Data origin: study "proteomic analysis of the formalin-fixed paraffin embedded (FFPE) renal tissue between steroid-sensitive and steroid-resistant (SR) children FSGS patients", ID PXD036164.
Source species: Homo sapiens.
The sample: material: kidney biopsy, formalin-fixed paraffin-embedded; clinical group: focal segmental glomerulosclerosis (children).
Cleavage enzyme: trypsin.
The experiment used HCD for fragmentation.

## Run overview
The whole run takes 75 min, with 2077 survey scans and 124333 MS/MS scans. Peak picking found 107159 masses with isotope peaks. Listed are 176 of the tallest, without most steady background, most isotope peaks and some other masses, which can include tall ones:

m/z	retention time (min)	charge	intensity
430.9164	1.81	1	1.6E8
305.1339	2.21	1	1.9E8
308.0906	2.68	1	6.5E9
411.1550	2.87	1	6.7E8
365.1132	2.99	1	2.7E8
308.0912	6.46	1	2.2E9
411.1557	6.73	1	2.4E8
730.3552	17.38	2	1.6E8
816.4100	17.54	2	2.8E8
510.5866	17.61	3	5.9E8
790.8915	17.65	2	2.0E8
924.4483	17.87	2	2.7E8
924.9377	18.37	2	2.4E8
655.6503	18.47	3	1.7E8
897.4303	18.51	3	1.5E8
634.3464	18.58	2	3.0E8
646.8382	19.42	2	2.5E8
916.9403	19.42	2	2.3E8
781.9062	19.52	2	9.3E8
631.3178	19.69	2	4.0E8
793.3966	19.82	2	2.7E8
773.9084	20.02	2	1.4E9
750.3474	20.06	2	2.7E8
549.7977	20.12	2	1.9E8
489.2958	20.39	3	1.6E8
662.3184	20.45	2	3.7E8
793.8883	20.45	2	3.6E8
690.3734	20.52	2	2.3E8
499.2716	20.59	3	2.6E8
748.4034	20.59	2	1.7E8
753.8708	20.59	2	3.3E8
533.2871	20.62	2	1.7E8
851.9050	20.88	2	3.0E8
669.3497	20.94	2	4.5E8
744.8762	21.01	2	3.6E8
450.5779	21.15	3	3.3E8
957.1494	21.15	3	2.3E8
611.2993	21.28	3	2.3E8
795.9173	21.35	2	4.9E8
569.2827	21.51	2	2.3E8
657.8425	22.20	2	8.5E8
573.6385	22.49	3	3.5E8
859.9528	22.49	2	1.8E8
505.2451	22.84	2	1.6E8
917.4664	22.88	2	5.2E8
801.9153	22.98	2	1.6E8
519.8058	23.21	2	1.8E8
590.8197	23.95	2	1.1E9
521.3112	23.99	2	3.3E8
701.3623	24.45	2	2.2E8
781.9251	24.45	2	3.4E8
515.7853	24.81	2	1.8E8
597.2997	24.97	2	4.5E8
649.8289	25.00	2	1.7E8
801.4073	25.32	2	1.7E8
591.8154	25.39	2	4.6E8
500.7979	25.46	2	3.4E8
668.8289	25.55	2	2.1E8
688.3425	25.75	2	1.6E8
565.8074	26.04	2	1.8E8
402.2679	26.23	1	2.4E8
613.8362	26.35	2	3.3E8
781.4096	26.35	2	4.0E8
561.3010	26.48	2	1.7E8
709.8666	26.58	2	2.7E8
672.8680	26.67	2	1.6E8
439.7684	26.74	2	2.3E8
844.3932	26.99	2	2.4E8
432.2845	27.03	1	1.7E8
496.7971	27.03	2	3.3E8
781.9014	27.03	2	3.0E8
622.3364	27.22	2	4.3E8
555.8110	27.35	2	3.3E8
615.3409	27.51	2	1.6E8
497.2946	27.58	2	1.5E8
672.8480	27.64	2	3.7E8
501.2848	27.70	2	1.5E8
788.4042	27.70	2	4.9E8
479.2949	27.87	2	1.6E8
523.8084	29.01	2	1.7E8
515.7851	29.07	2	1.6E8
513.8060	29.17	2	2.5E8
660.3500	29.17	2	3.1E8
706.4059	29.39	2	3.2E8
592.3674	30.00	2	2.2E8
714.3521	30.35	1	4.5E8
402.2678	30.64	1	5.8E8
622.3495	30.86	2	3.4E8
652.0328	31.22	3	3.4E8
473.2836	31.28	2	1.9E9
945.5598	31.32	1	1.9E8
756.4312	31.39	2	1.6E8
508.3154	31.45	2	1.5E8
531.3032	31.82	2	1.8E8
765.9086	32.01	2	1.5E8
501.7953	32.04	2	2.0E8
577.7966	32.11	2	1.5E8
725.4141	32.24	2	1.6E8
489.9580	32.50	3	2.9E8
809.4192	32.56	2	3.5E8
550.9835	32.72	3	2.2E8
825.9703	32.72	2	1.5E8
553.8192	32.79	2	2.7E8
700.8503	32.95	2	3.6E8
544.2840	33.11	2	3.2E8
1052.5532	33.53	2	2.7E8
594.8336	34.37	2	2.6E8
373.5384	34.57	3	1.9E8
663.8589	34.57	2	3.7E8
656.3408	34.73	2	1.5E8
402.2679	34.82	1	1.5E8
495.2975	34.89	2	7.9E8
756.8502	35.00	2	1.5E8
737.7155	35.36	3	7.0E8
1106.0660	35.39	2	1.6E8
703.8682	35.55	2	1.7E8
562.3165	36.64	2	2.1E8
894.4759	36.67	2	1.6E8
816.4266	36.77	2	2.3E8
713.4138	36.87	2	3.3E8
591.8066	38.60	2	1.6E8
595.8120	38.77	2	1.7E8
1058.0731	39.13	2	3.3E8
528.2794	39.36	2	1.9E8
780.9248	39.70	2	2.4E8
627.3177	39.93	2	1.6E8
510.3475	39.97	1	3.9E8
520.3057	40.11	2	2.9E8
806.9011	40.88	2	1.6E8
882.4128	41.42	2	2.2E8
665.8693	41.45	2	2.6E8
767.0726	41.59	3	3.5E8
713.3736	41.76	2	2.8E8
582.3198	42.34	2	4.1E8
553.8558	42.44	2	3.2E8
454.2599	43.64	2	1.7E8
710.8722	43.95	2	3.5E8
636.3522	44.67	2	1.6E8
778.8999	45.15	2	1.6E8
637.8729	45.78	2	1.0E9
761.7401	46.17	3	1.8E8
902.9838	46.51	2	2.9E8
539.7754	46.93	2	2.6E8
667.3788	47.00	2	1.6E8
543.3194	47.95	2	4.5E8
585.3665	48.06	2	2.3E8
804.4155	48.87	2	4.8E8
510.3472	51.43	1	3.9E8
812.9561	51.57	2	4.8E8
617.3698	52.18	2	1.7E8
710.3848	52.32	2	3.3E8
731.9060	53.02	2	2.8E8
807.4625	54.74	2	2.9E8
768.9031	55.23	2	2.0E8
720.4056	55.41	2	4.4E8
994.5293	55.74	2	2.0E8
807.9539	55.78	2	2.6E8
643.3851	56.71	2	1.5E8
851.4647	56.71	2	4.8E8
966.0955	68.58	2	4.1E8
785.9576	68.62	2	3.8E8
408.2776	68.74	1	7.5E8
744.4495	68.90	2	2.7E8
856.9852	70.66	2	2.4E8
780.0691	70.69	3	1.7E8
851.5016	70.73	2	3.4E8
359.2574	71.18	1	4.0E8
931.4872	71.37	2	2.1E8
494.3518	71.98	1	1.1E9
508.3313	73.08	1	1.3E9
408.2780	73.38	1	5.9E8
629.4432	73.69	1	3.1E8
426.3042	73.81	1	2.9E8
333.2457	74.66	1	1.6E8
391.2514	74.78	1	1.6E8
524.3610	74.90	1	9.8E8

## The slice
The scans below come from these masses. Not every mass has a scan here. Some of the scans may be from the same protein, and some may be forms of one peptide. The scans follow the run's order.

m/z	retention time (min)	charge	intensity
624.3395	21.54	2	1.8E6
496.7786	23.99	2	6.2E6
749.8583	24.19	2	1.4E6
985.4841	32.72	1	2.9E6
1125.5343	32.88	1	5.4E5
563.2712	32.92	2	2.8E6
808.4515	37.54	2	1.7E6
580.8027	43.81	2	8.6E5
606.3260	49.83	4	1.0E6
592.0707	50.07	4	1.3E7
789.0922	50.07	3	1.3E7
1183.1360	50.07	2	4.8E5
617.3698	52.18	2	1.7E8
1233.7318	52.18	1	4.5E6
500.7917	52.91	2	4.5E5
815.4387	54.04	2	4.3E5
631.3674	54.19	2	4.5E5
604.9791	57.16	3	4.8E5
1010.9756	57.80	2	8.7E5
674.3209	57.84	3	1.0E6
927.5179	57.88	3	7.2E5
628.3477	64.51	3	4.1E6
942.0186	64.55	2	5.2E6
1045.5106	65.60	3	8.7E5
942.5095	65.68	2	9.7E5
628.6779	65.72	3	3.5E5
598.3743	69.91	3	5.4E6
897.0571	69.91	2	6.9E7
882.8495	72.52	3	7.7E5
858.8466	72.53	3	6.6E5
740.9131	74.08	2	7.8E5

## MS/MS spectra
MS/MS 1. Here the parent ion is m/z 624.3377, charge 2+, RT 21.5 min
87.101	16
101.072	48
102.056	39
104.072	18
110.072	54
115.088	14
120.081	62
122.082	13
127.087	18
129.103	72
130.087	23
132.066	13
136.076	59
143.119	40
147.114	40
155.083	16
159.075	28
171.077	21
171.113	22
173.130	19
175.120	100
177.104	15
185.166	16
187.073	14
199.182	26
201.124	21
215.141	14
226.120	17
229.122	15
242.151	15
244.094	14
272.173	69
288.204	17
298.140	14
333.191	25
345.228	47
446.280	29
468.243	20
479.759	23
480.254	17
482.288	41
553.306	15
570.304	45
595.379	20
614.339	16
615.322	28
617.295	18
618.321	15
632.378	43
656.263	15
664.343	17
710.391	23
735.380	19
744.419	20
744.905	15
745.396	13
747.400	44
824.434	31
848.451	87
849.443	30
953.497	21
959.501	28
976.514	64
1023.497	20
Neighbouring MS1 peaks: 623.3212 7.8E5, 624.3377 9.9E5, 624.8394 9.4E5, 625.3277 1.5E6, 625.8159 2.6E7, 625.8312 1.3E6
Peptide matches:
#1 TGIQTDSVLSAR (confidence 99%)
Source protein: Extracellular matrix organizing protein FRAS1 (FRAS1, Q86XX4)
Fragment annotation:
101.072 → imm(Q)
159.075 → b(2)
175.120 → y(1)
333.191 → y(3)
446.280 → y(4)
479.759 → y(9)-18^2
480.254 → y(9)-17^2
615.322 → precursor-18^2
632.378 → y(6)
747.400 → y(7)
848.451 → y(8)
976.514 → y(9)

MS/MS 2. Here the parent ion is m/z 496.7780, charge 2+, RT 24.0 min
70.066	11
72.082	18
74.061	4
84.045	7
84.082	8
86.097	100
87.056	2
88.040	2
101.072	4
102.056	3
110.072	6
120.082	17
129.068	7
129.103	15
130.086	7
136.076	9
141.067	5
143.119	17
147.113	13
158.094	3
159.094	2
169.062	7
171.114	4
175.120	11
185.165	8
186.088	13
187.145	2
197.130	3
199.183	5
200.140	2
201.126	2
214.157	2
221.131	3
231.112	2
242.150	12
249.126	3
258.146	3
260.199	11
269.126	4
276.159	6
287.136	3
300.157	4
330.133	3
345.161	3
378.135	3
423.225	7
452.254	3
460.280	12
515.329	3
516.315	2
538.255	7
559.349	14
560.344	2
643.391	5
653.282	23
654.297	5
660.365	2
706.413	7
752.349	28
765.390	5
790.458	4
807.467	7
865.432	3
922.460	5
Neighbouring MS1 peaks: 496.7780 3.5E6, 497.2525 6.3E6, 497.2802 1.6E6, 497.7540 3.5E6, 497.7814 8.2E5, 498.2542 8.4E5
Peptide matches:
#1 ANTFVAELK (confidence 99%)
Source protein: Malate dehydrogenase, mitochondrial (MDH2, P40926)
Fragment annotation:
72.082 → imm(V)
74.061 → imm(T)
84.045 → imm(E-18)
84.082 → imm(K-17)
86.097 → imm(L/I)
87.056 → imm(N)
102.056 → imm(E)
120.082 → imm(F)
129.103 → y(1)-18
130.086 → y(1)-17
143.119 → internal VA-28
147.113 → y(1)
158.094 → a(2)
169.062 → b(2)-17
171.114 → internal VA
186.088 → b(2)
221.131 → internal TF-28
231.112 → internal TF-18
249.126 → internal TF
260.199 → y(2)
269.126 → b(3)-18
287.136 → b(3)
300.157 → internal VAE
452.254 → y(8)-18^2
460.280 → y(4)
559.349 → y(5)
706.413 → y(6)
807.467 → y(7)
Likely also present: AGLVDDFEK [z=2] - b(2) 129.068, b(3) 242.150, y(2) 276.159, y(3) 423.225, y(4) 538.255, y(5) 653.282, y(6) 752.349, y(7) 865.432, y(8) 922.460

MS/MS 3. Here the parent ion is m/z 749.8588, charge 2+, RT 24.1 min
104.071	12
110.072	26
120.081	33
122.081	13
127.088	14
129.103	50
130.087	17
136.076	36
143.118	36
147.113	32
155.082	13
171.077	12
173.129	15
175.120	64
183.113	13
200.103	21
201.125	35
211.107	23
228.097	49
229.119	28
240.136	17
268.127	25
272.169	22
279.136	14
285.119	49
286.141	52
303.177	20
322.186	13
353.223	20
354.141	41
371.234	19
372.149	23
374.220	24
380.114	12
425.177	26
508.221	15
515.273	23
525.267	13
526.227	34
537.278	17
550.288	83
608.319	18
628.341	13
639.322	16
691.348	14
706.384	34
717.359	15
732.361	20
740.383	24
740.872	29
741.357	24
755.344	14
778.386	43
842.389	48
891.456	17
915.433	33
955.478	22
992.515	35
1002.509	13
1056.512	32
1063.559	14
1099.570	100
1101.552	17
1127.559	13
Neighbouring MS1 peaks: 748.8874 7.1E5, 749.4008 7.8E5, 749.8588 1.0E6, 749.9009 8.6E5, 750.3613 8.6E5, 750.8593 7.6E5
Peptide matches:
#1 [Formyl]-AGAGSATLSM[Oxidation]AYAGAR (confidence 85%)
Source protein: Malate dehydrogenase, mitochondrial (MDH2, P40926)
Fragment annotation:
136.076 → imm(Y)
175.120 → y(1)
200.103 → a(3)
228.097 → b(3)
285.119 → b(4)
303.177 → y(3)
354.141 → b(5)-18
372.149 → b(5)
374.220 → y(4)
425.177 → b(6)-18
526.227 → b(7)-18
537.278 → y(5)
608.319 → y(6)
639.322 → b(8)-18
691.348 → y(7)-64
755.344 → y(7)
778.386 → y(8)-64
842.389 → y(8)
955.478 → y(9)
992.515 → y(10)-64
1056.512 → y(10)
1063.559 → y(11)-64
1127.559 → y(11)

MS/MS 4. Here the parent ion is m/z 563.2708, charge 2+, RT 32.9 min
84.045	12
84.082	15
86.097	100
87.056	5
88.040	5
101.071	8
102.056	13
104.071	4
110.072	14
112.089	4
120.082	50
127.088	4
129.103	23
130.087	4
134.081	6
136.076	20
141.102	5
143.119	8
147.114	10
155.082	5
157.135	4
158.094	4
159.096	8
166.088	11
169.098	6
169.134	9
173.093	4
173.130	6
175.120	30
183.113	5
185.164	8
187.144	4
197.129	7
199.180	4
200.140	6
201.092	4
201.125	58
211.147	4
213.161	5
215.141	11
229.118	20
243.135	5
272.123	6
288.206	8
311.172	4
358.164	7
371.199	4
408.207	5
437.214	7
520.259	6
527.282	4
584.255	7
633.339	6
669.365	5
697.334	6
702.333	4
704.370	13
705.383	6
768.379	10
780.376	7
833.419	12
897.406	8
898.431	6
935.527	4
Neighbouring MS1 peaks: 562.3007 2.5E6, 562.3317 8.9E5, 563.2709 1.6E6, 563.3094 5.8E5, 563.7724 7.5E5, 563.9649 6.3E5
Peptide matches:
#1 DLEALM[Oxidation]FDR (confidence 99%)
Source protein: Phosphoglucomutase-1 (PGM1, P36871)
Fragment annotation:
84.045 → imm(E-18)
86.097 → imm(L/I)
88.040 → a(1)
102.056 → imm(E)
120.082 → imm(F)
158.094 → y(1)-17
175.120 → y(1)
201.125 → a(2)
215.141 → internal LE-28
229.118 → b(2)
243.135 → internal LE
358.164 → b(3)
437.214 → y(3)
584.255 → y(4)
633.339 → y(5)-64
697.334 → y(5)
704.370 → y(6)-64
768.379 → y(6)
833.419 → y(7)-64
897.406 → y(7)

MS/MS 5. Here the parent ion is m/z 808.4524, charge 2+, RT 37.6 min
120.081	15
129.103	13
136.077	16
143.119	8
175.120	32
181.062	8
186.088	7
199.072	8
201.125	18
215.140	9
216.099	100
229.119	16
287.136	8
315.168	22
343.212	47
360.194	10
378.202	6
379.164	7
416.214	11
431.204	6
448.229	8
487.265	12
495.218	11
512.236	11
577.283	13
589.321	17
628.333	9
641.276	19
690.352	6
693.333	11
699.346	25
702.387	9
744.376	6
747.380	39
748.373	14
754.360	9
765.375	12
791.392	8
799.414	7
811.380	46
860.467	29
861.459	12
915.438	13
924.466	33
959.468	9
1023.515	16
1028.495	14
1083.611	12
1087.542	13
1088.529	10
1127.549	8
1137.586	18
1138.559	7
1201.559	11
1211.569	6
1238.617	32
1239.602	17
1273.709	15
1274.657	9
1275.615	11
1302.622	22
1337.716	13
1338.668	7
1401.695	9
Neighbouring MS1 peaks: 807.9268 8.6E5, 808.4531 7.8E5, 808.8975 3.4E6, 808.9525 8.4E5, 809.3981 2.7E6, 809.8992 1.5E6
Peptide matches:
#1 ANTFVAELK[Methyl]GLDPAR (confidence 45%)
#2 ANTFVAE[Methyl]LKGLDPAR (confidence 40%)
Same sequence; the site is what is uncertain.
Source protein: Malate dehydrogenase, mitochondrial (MDH2, P40926)
Fragment annotation (best match):
120.081 → imm(F)
175.120 → y(1)
186.088 → b(2)
287.136 → b(3)
343.212 → y(3)
1083.611 → y(10)

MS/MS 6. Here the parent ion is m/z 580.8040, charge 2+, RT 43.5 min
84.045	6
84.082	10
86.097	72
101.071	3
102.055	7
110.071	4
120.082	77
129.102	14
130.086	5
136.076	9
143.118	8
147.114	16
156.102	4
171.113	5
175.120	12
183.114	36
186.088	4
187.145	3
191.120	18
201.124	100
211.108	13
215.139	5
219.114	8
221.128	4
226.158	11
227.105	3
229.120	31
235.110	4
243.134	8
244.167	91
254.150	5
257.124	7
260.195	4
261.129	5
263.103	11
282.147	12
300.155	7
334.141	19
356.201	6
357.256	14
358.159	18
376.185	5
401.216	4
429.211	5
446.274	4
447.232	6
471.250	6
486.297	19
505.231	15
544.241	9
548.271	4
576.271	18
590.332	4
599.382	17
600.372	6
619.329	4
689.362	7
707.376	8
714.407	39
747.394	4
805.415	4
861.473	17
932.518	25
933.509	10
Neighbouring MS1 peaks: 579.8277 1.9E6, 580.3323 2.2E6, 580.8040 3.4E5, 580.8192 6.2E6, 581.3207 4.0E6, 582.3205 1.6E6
Peptide matches: no reliable match

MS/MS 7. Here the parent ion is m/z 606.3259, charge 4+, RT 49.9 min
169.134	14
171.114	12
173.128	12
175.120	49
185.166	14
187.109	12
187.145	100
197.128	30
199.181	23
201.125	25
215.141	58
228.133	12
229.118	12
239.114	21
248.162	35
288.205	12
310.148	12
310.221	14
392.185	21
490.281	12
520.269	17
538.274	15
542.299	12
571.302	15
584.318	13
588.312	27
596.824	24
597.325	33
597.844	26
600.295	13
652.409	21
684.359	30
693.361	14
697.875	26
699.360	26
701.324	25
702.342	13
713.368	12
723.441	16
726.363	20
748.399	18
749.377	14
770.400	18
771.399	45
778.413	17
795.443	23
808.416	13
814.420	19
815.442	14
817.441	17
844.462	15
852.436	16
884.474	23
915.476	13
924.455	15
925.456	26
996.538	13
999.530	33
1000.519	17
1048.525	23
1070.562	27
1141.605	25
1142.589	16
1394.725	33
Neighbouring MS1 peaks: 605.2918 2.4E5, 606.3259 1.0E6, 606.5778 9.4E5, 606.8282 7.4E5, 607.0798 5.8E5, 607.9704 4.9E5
Peptide matches:
#1 LTLYDIAHTPGVAADLSH[Carbamidomethyl]IETK (confidence 70%)
#2 LTLYDIAHTPGVAADLSHIE[Carbamidomethyl]TK (confidence 20%)
Same sequence; the site is what is uncertain.
Source protein: Malate dehydrogenase, mitochondrial (MDH2, P40926)
Fragment annotation (best match):
171.114 → internal VA
173.128 → internal LS-28
187.145 → a(2)
197.128 → b(2)-18
201.125 → internal LS
215.141 → b(2)
229.118 → internal DI
239.114 → internal HT
248.162 → y(2)
310.221 → b(3)-18
392.185 → internal LYD
490.281 → y(4)
571.302 → y(10)^2
588.312 → b(5)-18
684.359 → y(5)
697.875 → y(13)^2
748.399 → y(14)^2
770.400 → y(21)^3
771.399 → y(6)
808.416 → y(15)-17^2
817.441 → b(16)-18^2
852.436 → y(16)^2
884.474 → y(7)
999.530 → y(8)
1070.562 → y(9)
1141.605 → y(10)
1394.725 → y(13)

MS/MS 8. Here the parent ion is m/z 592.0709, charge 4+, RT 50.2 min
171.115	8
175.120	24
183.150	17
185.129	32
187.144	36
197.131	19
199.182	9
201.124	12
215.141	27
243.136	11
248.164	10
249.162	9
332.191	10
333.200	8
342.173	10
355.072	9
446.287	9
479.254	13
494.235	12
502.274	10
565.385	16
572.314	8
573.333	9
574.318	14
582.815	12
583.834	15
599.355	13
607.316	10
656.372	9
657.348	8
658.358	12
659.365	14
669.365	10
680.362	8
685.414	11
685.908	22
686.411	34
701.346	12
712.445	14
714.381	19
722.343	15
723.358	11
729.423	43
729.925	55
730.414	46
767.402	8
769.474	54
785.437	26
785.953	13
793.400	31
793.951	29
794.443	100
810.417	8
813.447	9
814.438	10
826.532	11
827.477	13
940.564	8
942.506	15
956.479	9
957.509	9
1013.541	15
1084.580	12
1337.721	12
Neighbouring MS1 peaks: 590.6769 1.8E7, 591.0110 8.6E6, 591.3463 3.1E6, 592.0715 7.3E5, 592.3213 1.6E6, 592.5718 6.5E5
Peptide matches:
#1 LTLYDIAHTPGVAADLSHIETK (confidence 90%)
Source protein: Malate dehydrogenase, mitochondrial (MDH2, P40926)
Fragment annotation:
187.144 → a(2)
197.131 → b(2)-18
215.141 → b(2)
248.164 → y(2)
582.815 → b(11)-18^2
669.365 → y(13)^2
714.381 → y(6)
827.477 → y(7)
942.506 → y(8)
1013.541 → y(9)
1084.580 → y(10)
1337.721 → y(13)

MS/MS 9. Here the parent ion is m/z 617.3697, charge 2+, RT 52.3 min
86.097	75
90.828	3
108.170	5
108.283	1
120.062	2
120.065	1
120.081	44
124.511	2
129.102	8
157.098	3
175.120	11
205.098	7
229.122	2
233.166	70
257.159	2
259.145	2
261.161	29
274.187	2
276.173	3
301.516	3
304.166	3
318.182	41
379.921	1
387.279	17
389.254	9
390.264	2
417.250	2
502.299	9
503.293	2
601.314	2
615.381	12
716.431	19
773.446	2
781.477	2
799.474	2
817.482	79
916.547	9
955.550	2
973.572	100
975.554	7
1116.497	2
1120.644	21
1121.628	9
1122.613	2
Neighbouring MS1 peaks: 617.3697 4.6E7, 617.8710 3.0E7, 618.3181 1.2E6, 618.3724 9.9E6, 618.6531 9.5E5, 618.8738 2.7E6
Peptide matches:
#1 IFGVTTLDIVR (confidence 99%)
Source protein: Malate dehydrogenase, mitochondrial (MDH2, P40926)
Fragment annotation:
86.097 → imm(L/I)
120.081 → imm(F)
129.102 → internal GV-28
157.098 → internal GV
175.120 → y(1)
205.098 → internal FG
233.166 → a(2)
257.159 → y(2)-17
261.161 → b(2)
274.187 → y(2)
304.166 → internal FGV
318.182 → b(3)
387.279 → y(3)
389.254 → a(4)
417.250 → b(4)
502.299 → y(4)
615.381 → y(5)
716.431 → y(6)
799.474 → y(7)-18
817.482 → y(7)
916.547 → y(8)
955.550 → y(9)-18
973.572 → y(9)
1120.644 → y(10)

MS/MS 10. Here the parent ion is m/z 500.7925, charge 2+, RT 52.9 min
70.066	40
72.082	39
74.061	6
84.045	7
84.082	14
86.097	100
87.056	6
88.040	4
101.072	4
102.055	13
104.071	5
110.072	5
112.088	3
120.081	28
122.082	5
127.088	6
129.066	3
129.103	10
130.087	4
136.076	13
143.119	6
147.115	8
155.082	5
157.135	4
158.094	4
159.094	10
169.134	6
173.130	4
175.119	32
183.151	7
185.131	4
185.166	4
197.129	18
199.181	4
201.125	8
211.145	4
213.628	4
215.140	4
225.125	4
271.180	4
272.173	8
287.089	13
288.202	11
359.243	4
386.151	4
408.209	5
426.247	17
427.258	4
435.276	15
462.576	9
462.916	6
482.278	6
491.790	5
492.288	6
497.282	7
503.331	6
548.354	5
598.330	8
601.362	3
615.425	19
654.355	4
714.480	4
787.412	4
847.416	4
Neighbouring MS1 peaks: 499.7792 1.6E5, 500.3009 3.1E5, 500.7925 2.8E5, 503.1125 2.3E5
Peptide matches:
#1 [Formyl]-EEVITLIR (confidence 90%)
Source protein: Ras GTPase-activating-like protein IQGAP1 (IQGAP1, P46940)
Fragment annotation:
72.082 → imm(V)
74.061 → imm(T)
84.045 → imm(E-18)
86.097 → imm(L/I)
102.055 → imm(E)
112.088 → imm(R-17)
158.094 → y(1)-17
175.119 → y(1)
271.180 → y(2)-17
287.089 → b(2)
288.202 → y(2)
386.151 → b(3)
491.790 → precursor-18^2
492.288 → precursor-18^2 isotope
615.425 → y(5)
714.480 → y(6)

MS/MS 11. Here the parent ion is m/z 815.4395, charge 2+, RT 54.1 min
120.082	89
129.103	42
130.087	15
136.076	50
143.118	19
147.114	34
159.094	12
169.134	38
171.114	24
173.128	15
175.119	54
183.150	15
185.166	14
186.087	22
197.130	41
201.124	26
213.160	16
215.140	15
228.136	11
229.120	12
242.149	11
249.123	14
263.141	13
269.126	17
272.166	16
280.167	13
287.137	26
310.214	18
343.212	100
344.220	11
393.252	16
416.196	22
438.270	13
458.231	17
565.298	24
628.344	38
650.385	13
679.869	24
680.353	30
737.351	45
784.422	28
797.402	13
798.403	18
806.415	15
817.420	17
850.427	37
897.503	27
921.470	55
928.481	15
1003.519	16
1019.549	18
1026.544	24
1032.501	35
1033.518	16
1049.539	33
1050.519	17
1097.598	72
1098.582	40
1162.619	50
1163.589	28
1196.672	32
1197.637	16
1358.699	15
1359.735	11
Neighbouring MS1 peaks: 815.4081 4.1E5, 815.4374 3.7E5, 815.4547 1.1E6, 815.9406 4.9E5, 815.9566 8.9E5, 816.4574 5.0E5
Relative to scan 2, this peptide measures about 637.32 Da heavier. Shared peaks include that scan's b(2) and b(3). Moved by the same mass: that scan's y(1) to 784.422 (y(7) here), y(2) to 897.503 (y(8) here), y(4) to 1097.598 (y(10) here), y(5) to 1196.672 (y(11) here).
Peptide matches:
#1 ANTFVAELK[Formyl]GLDPAR (confidence 90%)
Source protein: Malate dehydrogenase, mitochondrial (MDH2, P40926)
Fragment annotation:
120.082 → imm(F)
175.119 → y(1)
186.087 → b(2)
269.126 → b(3)-18
287.137 → b(3)
343.212 → y(3)
416.196 → b(4)-18
458.231 → y(4)
628.344 → y(6)
784.422 → y(7)
806.415 → precursor-18^2
897.503 → y(8)
1026.544 → y(9)
1097.598 → y(10)
1196.672 → y(11)

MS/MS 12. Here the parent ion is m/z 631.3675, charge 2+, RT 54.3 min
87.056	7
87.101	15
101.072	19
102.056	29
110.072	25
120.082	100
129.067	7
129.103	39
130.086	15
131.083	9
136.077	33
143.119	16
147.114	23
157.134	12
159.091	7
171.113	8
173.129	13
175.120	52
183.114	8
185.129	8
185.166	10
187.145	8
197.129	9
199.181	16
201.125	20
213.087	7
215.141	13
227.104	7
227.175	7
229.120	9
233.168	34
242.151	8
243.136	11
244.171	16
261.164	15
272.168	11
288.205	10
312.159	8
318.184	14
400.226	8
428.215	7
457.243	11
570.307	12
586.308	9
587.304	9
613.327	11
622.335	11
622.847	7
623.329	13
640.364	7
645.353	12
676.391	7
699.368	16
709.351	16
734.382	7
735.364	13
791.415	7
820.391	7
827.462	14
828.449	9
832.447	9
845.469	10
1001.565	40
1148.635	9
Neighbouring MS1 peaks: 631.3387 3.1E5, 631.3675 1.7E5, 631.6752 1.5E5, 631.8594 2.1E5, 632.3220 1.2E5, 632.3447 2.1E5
Peptide matches:
#1 IFGVT[Formyl]TLDIVR (confidence 45%)
#2 IFGVTT[Formyl]LDIVR (confidence 45%)
Same sequence; the site is what is uncertain.
Source protein: Malate dehydrogenase, mitochondrial (MDH2, P40926)
Fragment annotation (best match):
120.082 → imm(F)
175.120 → y(1)
233.168 → a(2)
261.164 → b(2)
318.184 → b(3)
622.847 → precursor-17^2
827.462 → y(7)-18
828.449 → y(7)-17
845.469 → y(7)
1001.565 → y(9)
1148.635 → y(10)

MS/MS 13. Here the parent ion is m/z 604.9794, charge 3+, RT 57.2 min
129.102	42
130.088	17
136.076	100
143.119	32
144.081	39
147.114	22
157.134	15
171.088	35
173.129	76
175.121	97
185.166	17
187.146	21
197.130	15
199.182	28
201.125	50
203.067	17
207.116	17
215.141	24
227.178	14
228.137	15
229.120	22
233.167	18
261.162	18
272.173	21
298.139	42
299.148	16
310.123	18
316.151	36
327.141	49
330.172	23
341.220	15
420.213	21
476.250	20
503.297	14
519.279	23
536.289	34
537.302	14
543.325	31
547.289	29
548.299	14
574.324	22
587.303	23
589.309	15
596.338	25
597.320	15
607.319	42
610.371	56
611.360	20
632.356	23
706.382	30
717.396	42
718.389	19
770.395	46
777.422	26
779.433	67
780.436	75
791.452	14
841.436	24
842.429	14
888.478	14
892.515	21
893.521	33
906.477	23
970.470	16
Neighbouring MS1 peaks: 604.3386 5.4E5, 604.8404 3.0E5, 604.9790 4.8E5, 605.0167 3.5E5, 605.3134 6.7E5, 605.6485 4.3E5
Peptide matches:
#1 TVEIVDSVEAYATM[Oxidation]LR (confidence 99%)
Source protein: Phosphoglucomutase-1 (PGM1, P36871)
Fragment annotation:
136.076 → imm(Y)
173.129 → a(2)
175.121 → y(1)
201.125 → b(2)
316.151 → internal SVE
330.172 → b(3)
536.289 → y(4)
589.309 → y(5)-18
607.319 → y(5)
770.395 → y(6)
841.436 → y(7)
906.477 → y(8)-64
970.470 → y(8)

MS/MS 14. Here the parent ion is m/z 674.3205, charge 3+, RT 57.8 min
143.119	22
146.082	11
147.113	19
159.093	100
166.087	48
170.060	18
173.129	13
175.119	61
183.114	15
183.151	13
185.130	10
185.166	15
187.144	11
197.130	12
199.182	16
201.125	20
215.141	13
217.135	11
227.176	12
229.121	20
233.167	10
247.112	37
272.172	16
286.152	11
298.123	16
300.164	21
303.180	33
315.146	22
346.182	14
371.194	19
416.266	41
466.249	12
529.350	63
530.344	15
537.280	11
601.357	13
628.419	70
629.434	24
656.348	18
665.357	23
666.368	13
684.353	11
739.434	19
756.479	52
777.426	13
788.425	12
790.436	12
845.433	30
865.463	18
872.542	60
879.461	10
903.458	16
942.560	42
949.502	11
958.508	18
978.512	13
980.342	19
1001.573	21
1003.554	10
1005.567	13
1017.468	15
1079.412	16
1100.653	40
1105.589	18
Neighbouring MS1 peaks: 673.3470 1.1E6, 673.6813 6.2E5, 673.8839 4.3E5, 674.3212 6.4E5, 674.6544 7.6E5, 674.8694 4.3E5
Peptide matches:
#1 M[Oxidation]NSEEEDEVWQVIIGAR (confidence 90%)
Source protein: Diablo IAP-binding mitochondrial protein (DIABLO, Q9NR28)
Fragment annotation:
159.093 → imm(W)
175.119 → y(1)
286.152 → y(3)-17
303.180 → y(3)
416.266 → y(4)
529.350 → y(5)
628.419 → y(6)
756.479 → y(7)
942.560 → y(8)

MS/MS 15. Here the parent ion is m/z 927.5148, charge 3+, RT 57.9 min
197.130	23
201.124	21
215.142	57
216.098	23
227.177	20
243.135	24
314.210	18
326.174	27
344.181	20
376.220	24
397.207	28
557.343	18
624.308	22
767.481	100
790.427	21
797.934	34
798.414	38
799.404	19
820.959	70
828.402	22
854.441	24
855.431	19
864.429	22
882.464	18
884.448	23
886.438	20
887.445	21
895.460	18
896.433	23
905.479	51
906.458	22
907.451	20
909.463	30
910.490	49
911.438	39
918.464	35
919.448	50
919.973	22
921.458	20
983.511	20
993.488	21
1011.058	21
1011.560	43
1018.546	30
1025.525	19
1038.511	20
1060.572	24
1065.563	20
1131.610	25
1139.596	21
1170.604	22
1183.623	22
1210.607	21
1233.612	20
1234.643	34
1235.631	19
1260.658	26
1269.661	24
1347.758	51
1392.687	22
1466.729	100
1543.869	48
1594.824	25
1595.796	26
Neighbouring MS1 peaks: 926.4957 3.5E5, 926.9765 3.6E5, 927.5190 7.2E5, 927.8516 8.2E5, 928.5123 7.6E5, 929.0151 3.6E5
Peptide matches:
#1 EITASSAVSILIKPEQETDPLPVVSR via the M+1 peak (confidence 65%)
Source protein: Sorting nexin-29 (SNX29, Q8TEQ0), if the peptide is right
Fragment annotation:
215.142 → a(2)
243.135 → b(2)
314.210 → internal SIL
326.174 → b(3)-18
344.181 → b(3)
397.207 → b(4)-18
557.343 → y(5)
767.481 → y(7)
797.934 → y(14)^2
828.402 → b(9)-18
1011.058 → y(18)^2
1011.560 → y(18)^2 isotope
1260.658 → y(24)-17^2
1466.729 → y(13)
1594.824 → y(14)

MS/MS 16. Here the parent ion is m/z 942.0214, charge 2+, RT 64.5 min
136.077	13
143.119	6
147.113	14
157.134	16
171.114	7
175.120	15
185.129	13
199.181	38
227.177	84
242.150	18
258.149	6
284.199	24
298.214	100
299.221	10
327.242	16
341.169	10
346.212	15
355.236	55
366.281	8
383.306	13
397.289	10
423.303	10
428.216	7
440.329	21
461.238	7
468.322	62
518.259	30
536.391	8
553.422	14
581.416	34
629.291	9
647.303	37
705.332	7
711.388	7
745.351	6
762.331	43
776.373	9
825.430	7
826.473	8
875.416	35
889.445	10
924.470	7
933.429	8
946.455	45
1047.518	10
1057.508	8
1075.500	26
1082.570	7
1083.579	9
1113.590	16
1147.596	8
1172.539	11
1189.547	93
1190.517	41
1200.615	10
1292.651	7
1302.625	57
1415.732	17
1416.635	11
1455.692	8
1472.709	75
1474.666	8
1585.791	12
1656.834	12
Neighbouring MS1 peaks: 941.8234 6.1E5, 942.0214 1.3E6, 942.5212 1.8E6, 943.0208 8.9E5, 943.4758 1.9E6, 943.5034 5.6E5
Peptide matches:
#1 ILAIGLINEALDEGDAQK (confidence 99%)
Source protein: Ras GTPase-activating-like protein IQGAP1 (IQGAP1, P46940)
Fragment annotation:
143.119 → internal IG-28
147.113 → y(1)
157.134 → internal LA-28
171.114 → internal IG
185.129 → internal LA
199.181 → a(2)
227.177 → b(2)
242.150 → internal AIG
258.149 → y(2)-17
284.199 → internal IGL
298.214 → b(3)
346.212 → y(3)
355.236 → internal LAIG
428.216 → internal INEA
440.329 → a(5)
461.238 → y(4)
468.322 → b(5)
518.259 → y(5)
629.291 → y(6)-18
647.303 → y(6)
762.331 → y(7)
875.416 → y(8)
946.455 → y(9)
1075.500 → y(10)
1189.547 → y(11)
1302.625 → y(12)
1455.692 → y(14)-17
1656.834 → y(16)

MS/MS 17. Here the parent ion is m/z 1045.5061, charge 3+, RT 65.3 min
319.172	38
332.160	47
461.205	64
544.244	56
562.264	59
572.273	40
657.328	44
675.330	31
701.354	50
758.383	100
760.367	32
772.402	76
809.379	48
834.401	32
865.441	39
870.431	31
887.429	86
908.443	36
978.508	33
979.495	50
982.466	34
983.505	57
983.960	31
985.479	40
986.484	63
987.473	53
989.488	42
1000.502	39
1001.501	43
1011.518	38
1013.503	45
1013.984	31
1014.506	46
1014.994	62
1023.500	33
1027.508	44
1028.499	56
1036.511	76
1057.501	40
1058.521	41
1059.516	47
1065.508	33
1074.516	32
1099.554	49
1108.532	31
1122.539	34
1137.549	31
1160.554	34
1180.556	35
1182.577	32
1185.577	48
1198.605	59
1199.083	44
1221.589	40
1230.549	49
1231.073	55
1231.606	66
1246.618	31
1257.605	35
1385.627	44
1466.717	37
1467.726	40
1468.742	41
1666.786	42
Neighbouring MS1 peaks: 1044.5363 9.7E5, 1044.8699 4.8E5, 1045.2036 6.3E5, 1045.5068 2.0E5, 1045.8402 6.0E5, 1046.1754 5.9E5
Peptide matches:
#1 SPFETITDNTPFTSVNHM[Oxidation]VLDSIYFSR (confidence 90%)
Source protein: Extracellular matrix organizing protein FRAS1 (FRAS1, Q86XX4)
Fragment annotation:
332.160 → b(3)
461.205 → b(4)
544.244 → b(5)-18
572.273 → y(4)
657.328 → b(6)-18
675.330 → b(6)
758.383 → b(7)-18
772.402 → y(6)
887.429 → y(7)
1000.502 → y(8)
1001.501 → y(8) isotope
1014.994 → y(17)^2
1065.508 → y(18)^2
1122.539 → y(19)^2
1221.589 → y(21)-18^2
1246.618 → y(10)
1466.717 → y(25)-18^2
1666.786 → y(14)-17
Likely also present: DVVFNYLHATAFQGTPLAQAVEGPSENVR [z=3] - y(6) 701.354, y(9) 986.484, b(9) 1059.516, y(11) 1185.577, b(11) 1231.606

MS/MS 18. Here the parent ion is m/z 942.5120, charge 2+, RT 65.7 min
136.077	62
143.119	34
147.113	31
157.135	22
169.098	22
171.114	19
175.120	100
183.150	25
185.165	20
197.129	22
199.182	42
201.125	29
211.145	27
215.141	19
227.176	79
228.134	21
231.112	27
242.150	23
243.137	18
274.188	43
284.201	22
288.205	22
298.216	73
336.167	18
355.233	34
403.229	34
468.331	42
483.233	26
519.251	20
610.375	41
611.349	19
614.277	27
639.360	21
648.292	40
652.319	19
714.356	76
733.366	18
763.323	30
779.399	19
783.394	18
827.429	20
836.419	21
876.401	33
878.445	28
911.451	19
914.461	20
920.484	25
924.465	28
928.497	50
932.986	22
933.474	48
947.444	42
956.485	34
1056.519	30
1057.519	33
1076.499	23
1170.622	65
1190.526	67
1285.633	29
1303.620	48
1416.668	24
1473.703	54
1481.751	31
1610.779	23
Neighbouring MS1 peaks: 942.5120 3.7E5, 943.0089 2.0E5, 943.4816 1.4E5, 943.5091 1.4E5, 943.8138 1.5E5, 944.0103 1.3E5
Relative to scan 16, this peptide measures about 0.98 Da heavier. Shared peaks include that scan's b(2), b(3), b(5) and y(1). Moved by the same mass: that scan's y(5) to 519.251, y(6) to 648.292, y(7) to 763.323, y(8) to 876.401, y(9) to 947.444.
Peptide matches:
#1 ILAIGLINEALDEGDAQ[Deamidated]K (confidence 95%)
Source protein: Ras GTPase-activating-like protein IQGAP1 (IQGAP1, P46940)
Fragment annotation:
147.113 → y(1)
199.182 → a(2)
227.176 → b(2)
242.150 → internal AIG
284.201 → internal IGL
298.216 → b(3)
468.331 → b(5)
519.251 → y(5)
648.292 → y(6)
652.319 → y(12)^2
763.323 → y(7)
876.401 → y(8)
947.444 → y(9)
1076.499 → y(10)
1190.526 → y(11)
1303.620 → y(12)
1416.668 → y(13)
1473.703 → y(14)

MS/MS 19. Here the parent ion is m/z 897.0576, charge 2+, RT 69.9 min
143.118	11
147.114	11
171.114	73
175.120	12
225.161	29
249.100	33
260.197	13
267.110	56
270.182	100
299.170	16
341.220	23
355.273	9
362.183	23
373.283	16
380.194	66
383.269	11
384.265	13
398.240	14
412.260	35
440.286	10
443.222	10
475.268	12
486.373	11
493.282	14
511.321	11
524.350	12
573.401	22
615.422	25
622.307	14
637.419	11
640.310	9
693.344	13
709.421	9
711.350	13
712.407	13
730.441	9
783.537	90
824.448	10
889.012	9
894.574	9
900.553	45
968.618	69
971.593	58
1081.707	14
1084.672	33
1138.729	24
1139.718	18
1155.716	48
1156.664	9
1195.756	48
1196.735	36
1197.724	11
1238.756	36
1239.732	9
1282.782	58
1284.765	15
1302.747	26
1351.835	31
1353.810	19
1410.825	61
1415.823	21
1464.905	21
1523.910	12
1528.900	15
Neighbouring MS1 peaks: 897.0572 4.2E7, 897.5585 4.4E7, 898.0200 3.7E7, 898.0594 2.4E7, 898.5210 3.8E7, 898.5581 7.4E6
Peptide matches:
#1 VAVLGASGGIGQPLSLLLK (confidence 99%)
Source protein: Malate dehydrogenase, mitochondrial (MDH2, P40926)
Fragment annotation:
143.118 → a(2)
147.114 → y(1)
171.114 → b(2)
260.197 → y(2)
270.182 → b(3)
341.220 → internal AVLG
355.273 → y(3)-18
373.283 → y(3)
383.269 → b(4)
440.286 → b(5)
486.373 → y(4)
511.321 → b(6)
524.350 → internal PLSLL
573.401 → y(5)
712.407 → b(9)
783.537 → y(7)
894.574 → y(8)-17
968.618 → y(9)
1081.707 → y(10)
1138.729 → y(11)
1195.756 → y(12)
1282.782 → y(13)
1353.810 → y(14)
1410.825 → y(15)
1523.910 → y(16)
Likely also present: EHLLM[Oxidation]ALAGIDTLLIR [z=2] - y(1) 175.120, b(2) 267.110, b(3) 380.194, b(4) 493.282, y(5) 615.422, b(6) 711.350, y(8) 900.553, y(9) 971.593, y(10) 1084.672, y(11) 1155.716, y(12) 1302.747

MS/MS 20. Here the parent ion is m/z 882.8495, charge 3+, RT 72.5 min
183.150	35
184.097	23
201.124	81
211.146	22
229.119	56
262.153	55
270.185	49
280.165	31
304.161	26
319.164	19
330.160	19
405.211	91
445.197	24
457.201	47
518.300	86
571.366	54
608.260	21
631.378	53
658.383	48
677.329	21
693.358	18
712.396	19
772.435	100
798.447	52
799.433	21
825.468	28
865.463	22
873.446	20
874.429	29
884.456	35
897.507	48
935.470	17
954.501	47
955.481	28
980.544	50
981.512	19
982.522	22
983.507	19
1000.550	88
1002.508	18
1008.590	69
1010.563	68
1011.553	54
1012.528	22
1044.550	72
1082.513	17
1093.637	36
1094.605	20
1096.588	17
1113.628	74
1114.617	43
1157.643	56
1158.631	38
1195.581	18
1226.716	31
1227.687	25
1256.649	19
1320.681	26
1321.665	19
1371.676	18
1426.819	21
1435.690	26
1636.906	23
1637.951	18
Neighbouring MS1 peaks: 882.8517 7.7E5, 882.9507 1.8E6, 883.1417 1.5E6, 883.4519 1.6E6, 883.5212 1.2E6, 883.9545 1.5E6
Peptide matches:
#1 VAVLGASGGIGQPLSLLLK[Succinyl]NSPLVSR (confidence 40%)
Source protein: Malate dehydrogenase, mitochondrial (MDH2, P40926), if the peptide is right
Fragment annotation:
262.153 → y(2)
270.185 → b(3)
571.366 → y(5)
658.383 → y(6)
712.396 → b(9)
772.435 → y(7)
825.468 → b(10)
982.522 → y(8)-18
983.507 → y(8)-17
1000.550 → y(8)
1010.563 → b(12)
1096.588 → y(9)-17
1113.628 → y(9)
1226.716 → y(10)
1227.687 → b(25)-18^2
1426.819 → y(12)

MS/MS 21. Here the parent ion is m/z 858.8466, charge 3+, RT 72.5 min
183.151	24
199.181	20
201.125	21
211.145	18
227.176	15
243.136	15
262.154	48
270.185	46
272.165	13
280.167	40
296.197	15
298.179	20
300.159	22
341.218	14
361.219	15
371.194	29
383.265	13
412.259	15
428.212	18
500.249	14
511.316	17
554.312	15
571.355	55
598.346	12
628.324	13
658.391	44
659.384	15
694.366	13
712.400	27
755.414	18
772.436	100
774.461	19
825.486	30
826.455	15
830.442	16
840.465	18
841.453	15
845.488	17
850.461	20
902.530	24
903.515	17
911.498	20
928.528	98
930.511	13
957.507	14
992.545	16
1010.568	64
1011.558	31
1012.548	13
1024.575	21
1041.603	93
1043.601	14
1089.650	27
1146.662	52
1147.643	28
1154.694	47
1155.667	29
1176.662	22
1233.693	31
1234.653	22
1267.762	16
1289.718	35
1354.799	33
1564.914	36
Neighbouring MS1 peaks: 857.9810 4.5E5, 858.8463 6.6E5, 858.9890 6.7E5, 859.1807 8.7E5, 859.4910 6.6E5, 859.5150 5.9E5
Against scan 19, the neutral mass is about 781.42 Da heavier. Recurring here: that scan's b(3), b(4), b(6) and b(9). Shifted by that mass: scan 19's y(1) to 928.528 (y(8) here), y(2) to 1041.603 (y(9) here), y(3) to 1154.694 (y(10) here), y(4) to 1267.762 (y(11) here), y(5) to 1354.799 (y(12) here).
Peptide matches:
#1 VAVLGASGGIGQPLSLLLK[Formyl]NSPLVSR (confidence 90%)
Source protein: Malate dehydrogenase, mitochondrial (MDH2, P40926)
Fragment annotation:
183.151 → internal PL-28
199.181 → internal LL-28
201.125 → internal LS
211.145 → internal PL
227.176 → internal LL
262.154 → y(2)
270.185 → b(3)
280.167 → internal PLS-18
298.179 → internal PLS
341.218 → internal AVLG
361.219 → y(3)
383.265 → b(4)
511.316 → b(6)
571.355 → y(5)
598.346 → b(7)
658.391 → y(6)
712.400 → b(9)
755.414 → y(7)-17
772.436 → y(7)
774.461 → y(14)-17^2
825.486 → b(10)
911.498 → y(8)-17
928.528 → y(8)
992.545 → b(12)-18
1010.568 → b(12)
1024.575 → y(9)-17
1041.603 → y(9)
1154.694 → y(10)
1267.762 → y(11)
1289.718 → b(15)-18
1354.799 → y(12)
1564.914 → y(14)

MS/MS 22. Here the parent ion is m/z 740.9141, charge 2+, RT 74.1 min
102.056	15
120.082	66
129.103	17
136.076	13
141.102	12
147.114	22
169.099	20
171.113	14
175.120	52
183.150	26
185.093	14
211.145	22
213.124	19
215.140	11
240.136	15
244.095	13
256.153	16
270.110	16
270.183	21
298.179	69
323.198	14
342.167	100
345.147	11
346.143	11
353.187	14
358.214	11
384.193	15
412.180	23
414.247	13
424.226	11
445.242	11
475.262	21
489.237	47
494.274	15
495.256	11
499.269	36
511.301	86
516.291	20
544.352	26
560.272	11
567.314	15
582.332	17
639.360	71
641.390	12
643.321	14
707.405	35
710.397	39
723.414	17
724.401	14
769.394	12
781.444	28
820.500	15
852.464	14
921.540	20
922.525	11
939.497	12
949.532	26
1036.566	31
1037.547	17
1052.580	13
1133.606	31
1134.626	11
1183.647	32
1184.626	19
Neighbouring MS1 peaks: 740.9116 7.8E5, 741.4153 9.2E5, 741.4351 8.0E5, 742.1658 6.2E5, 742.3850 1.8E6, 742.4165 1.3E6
Peptide matches:
#1 [Formyl]-GLVFDTLYGNLLK (confidence 50%)
Source protein: Cytosolic purine 5'-nucleotidase (NT5C2, P49902), if the peptide is right
Fragment annotation:
120.082 → imm(F)
129.103 → y(1)-18
136.076 → imm(Y)
147.114 → y(1)
171.113 → a(2)
270.183 → a(3)
298.179 → b(3)
445.242 → b(4)
544.352 → y(5)
560.272 → b(5)
643.321 → b(6)-18
707.405 → y(6)
820.500 → y(7)
921.540 → y(8)
1036.566 → y(9)
1183.647 → y(10)

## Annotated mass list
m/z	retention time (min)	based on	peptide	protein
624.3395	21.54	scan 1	TGIQTDSVLSAR	FRAS1
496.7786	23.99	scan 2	ANTFVAELK	MDH2
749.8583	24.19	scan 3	[Formyl]-AGAGSATLSM[Oxidation]AYAGAR	MDH2
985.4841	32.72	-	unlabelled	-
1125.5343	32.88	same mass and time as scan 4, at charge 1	DLEALM[Oxidation]FDR	PGM1
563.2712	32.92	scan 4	DLEALM[Oxidation]FDR	PGM1
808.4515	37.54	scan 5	ANTFVAELK[Methyl]GLDPAR (site uncertain)	MDH2
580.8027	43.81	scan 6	unlabelled	-
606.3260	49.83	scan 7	LTLYDIAHTPGVAADLSH[Carbamidomethyl]IETK (site uncertain)	MDH2
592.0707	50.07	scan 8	LTLYDIAHTPGVAADLSHIETK	MDH2
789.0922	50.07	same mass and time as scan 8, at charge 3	LTLYDIAHTPGVAADLSHIETK	MDH2
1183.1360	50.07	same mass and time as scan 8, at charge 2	LTLYDIAHTPGVAADLSHIETK	MDH2
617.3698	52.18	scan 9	IFGVTTLDIVR	MDH2
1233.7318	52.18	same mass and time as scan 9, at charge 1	IFGVTTLDIVR	MDH2
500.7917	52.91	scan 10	[Formyl]-EEVITLIR	IQGAP1
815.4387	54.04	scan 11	ANTFVAELK[Formyl]GLDPAR	MDH2
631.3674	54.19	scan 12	IFGVT[Formyl]TLDIVR (site uncertain)	MDH2
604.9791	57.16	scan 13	TVEIVDSVEAYATM[Oxidation]LR	PGM1
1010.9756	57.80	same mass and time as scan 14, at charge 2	M[Oxidation]NSEEEDEVWQVIIGAR	DIABLO
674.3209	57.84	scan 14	M[Oxidation]NSEEEDEVWQVIIGAR	DIABLO
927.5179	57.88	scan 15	EITASSAVSILIKPEQETDPLPVVSR via the M+1 peak (uncertain)	SNX29, if the peptide is right
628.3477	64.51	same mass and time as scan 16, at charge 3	ILAIGLINEALDEGDAQK	IQGAP1
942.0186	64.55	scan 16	ILAIGLINEALDEGDAQK	IQGAP1
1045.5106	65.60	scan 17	SPFETITDNTPFTSVNHM[Oxidation]VLDSIYFSR	FRAS1
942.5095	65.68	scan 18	ILAIGLINEALDEGDAQ[Deamidated]K	IQGAP1
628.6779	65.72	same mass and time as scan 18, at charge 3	ILAIGLINEALDEGDAQ[Deamidated]K	IQGAP1
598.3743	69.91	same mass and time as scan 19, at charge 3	VAVLGASGGIGQPLSLLLK	MDH2
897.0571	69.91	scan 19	VAVLGASGGIGQPLSLLLK	MDH2
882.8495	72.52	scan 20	VAVLGASGGIGQPLSLLLK[Succinyl]NSPLVSR (only a guess)	MDH2, if the peptide is right
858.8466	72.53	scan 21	VAVLGASGGIGQPLSLLLK[Formyl]NSPLVSR	MDH2
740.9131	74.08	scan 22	[Formyl]-GLVFDTLYGNLLK (uncertain)	NT5C2, if the peptide is right

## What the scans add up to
- Scans 1 and 17: 2 peptides of Extracellular matrix organizing protein FRAS1 (FRAS1, Q86XX4). These scans cover residues 3239-3265 and 3509-3520 of its 4008 residues.
- Scans 2, 3, 5, 7, 8, 9, 11, 12, 19 and 21: 7 peptides of Malate dehydrogenase, mitochondrial (MDH2, P40926). These scans cover residues 27-74, 166-191 and 242-257 of its 338 residues. Scan 20 may belong here too.
- Scans 4 and 13: 2 peptides of Phosphoglucomutase-1 (PGM1, P36871). These scans cover residues 185-200 and 444-452 of its 562 residues.
- Scans 10, 16 and 18: 2 peptides of Ras GTPase-activating-like protein IQGAP1 (IQGAP1, P46940). These scans cover residues 539-556 and 894-901 of its 1657 residues.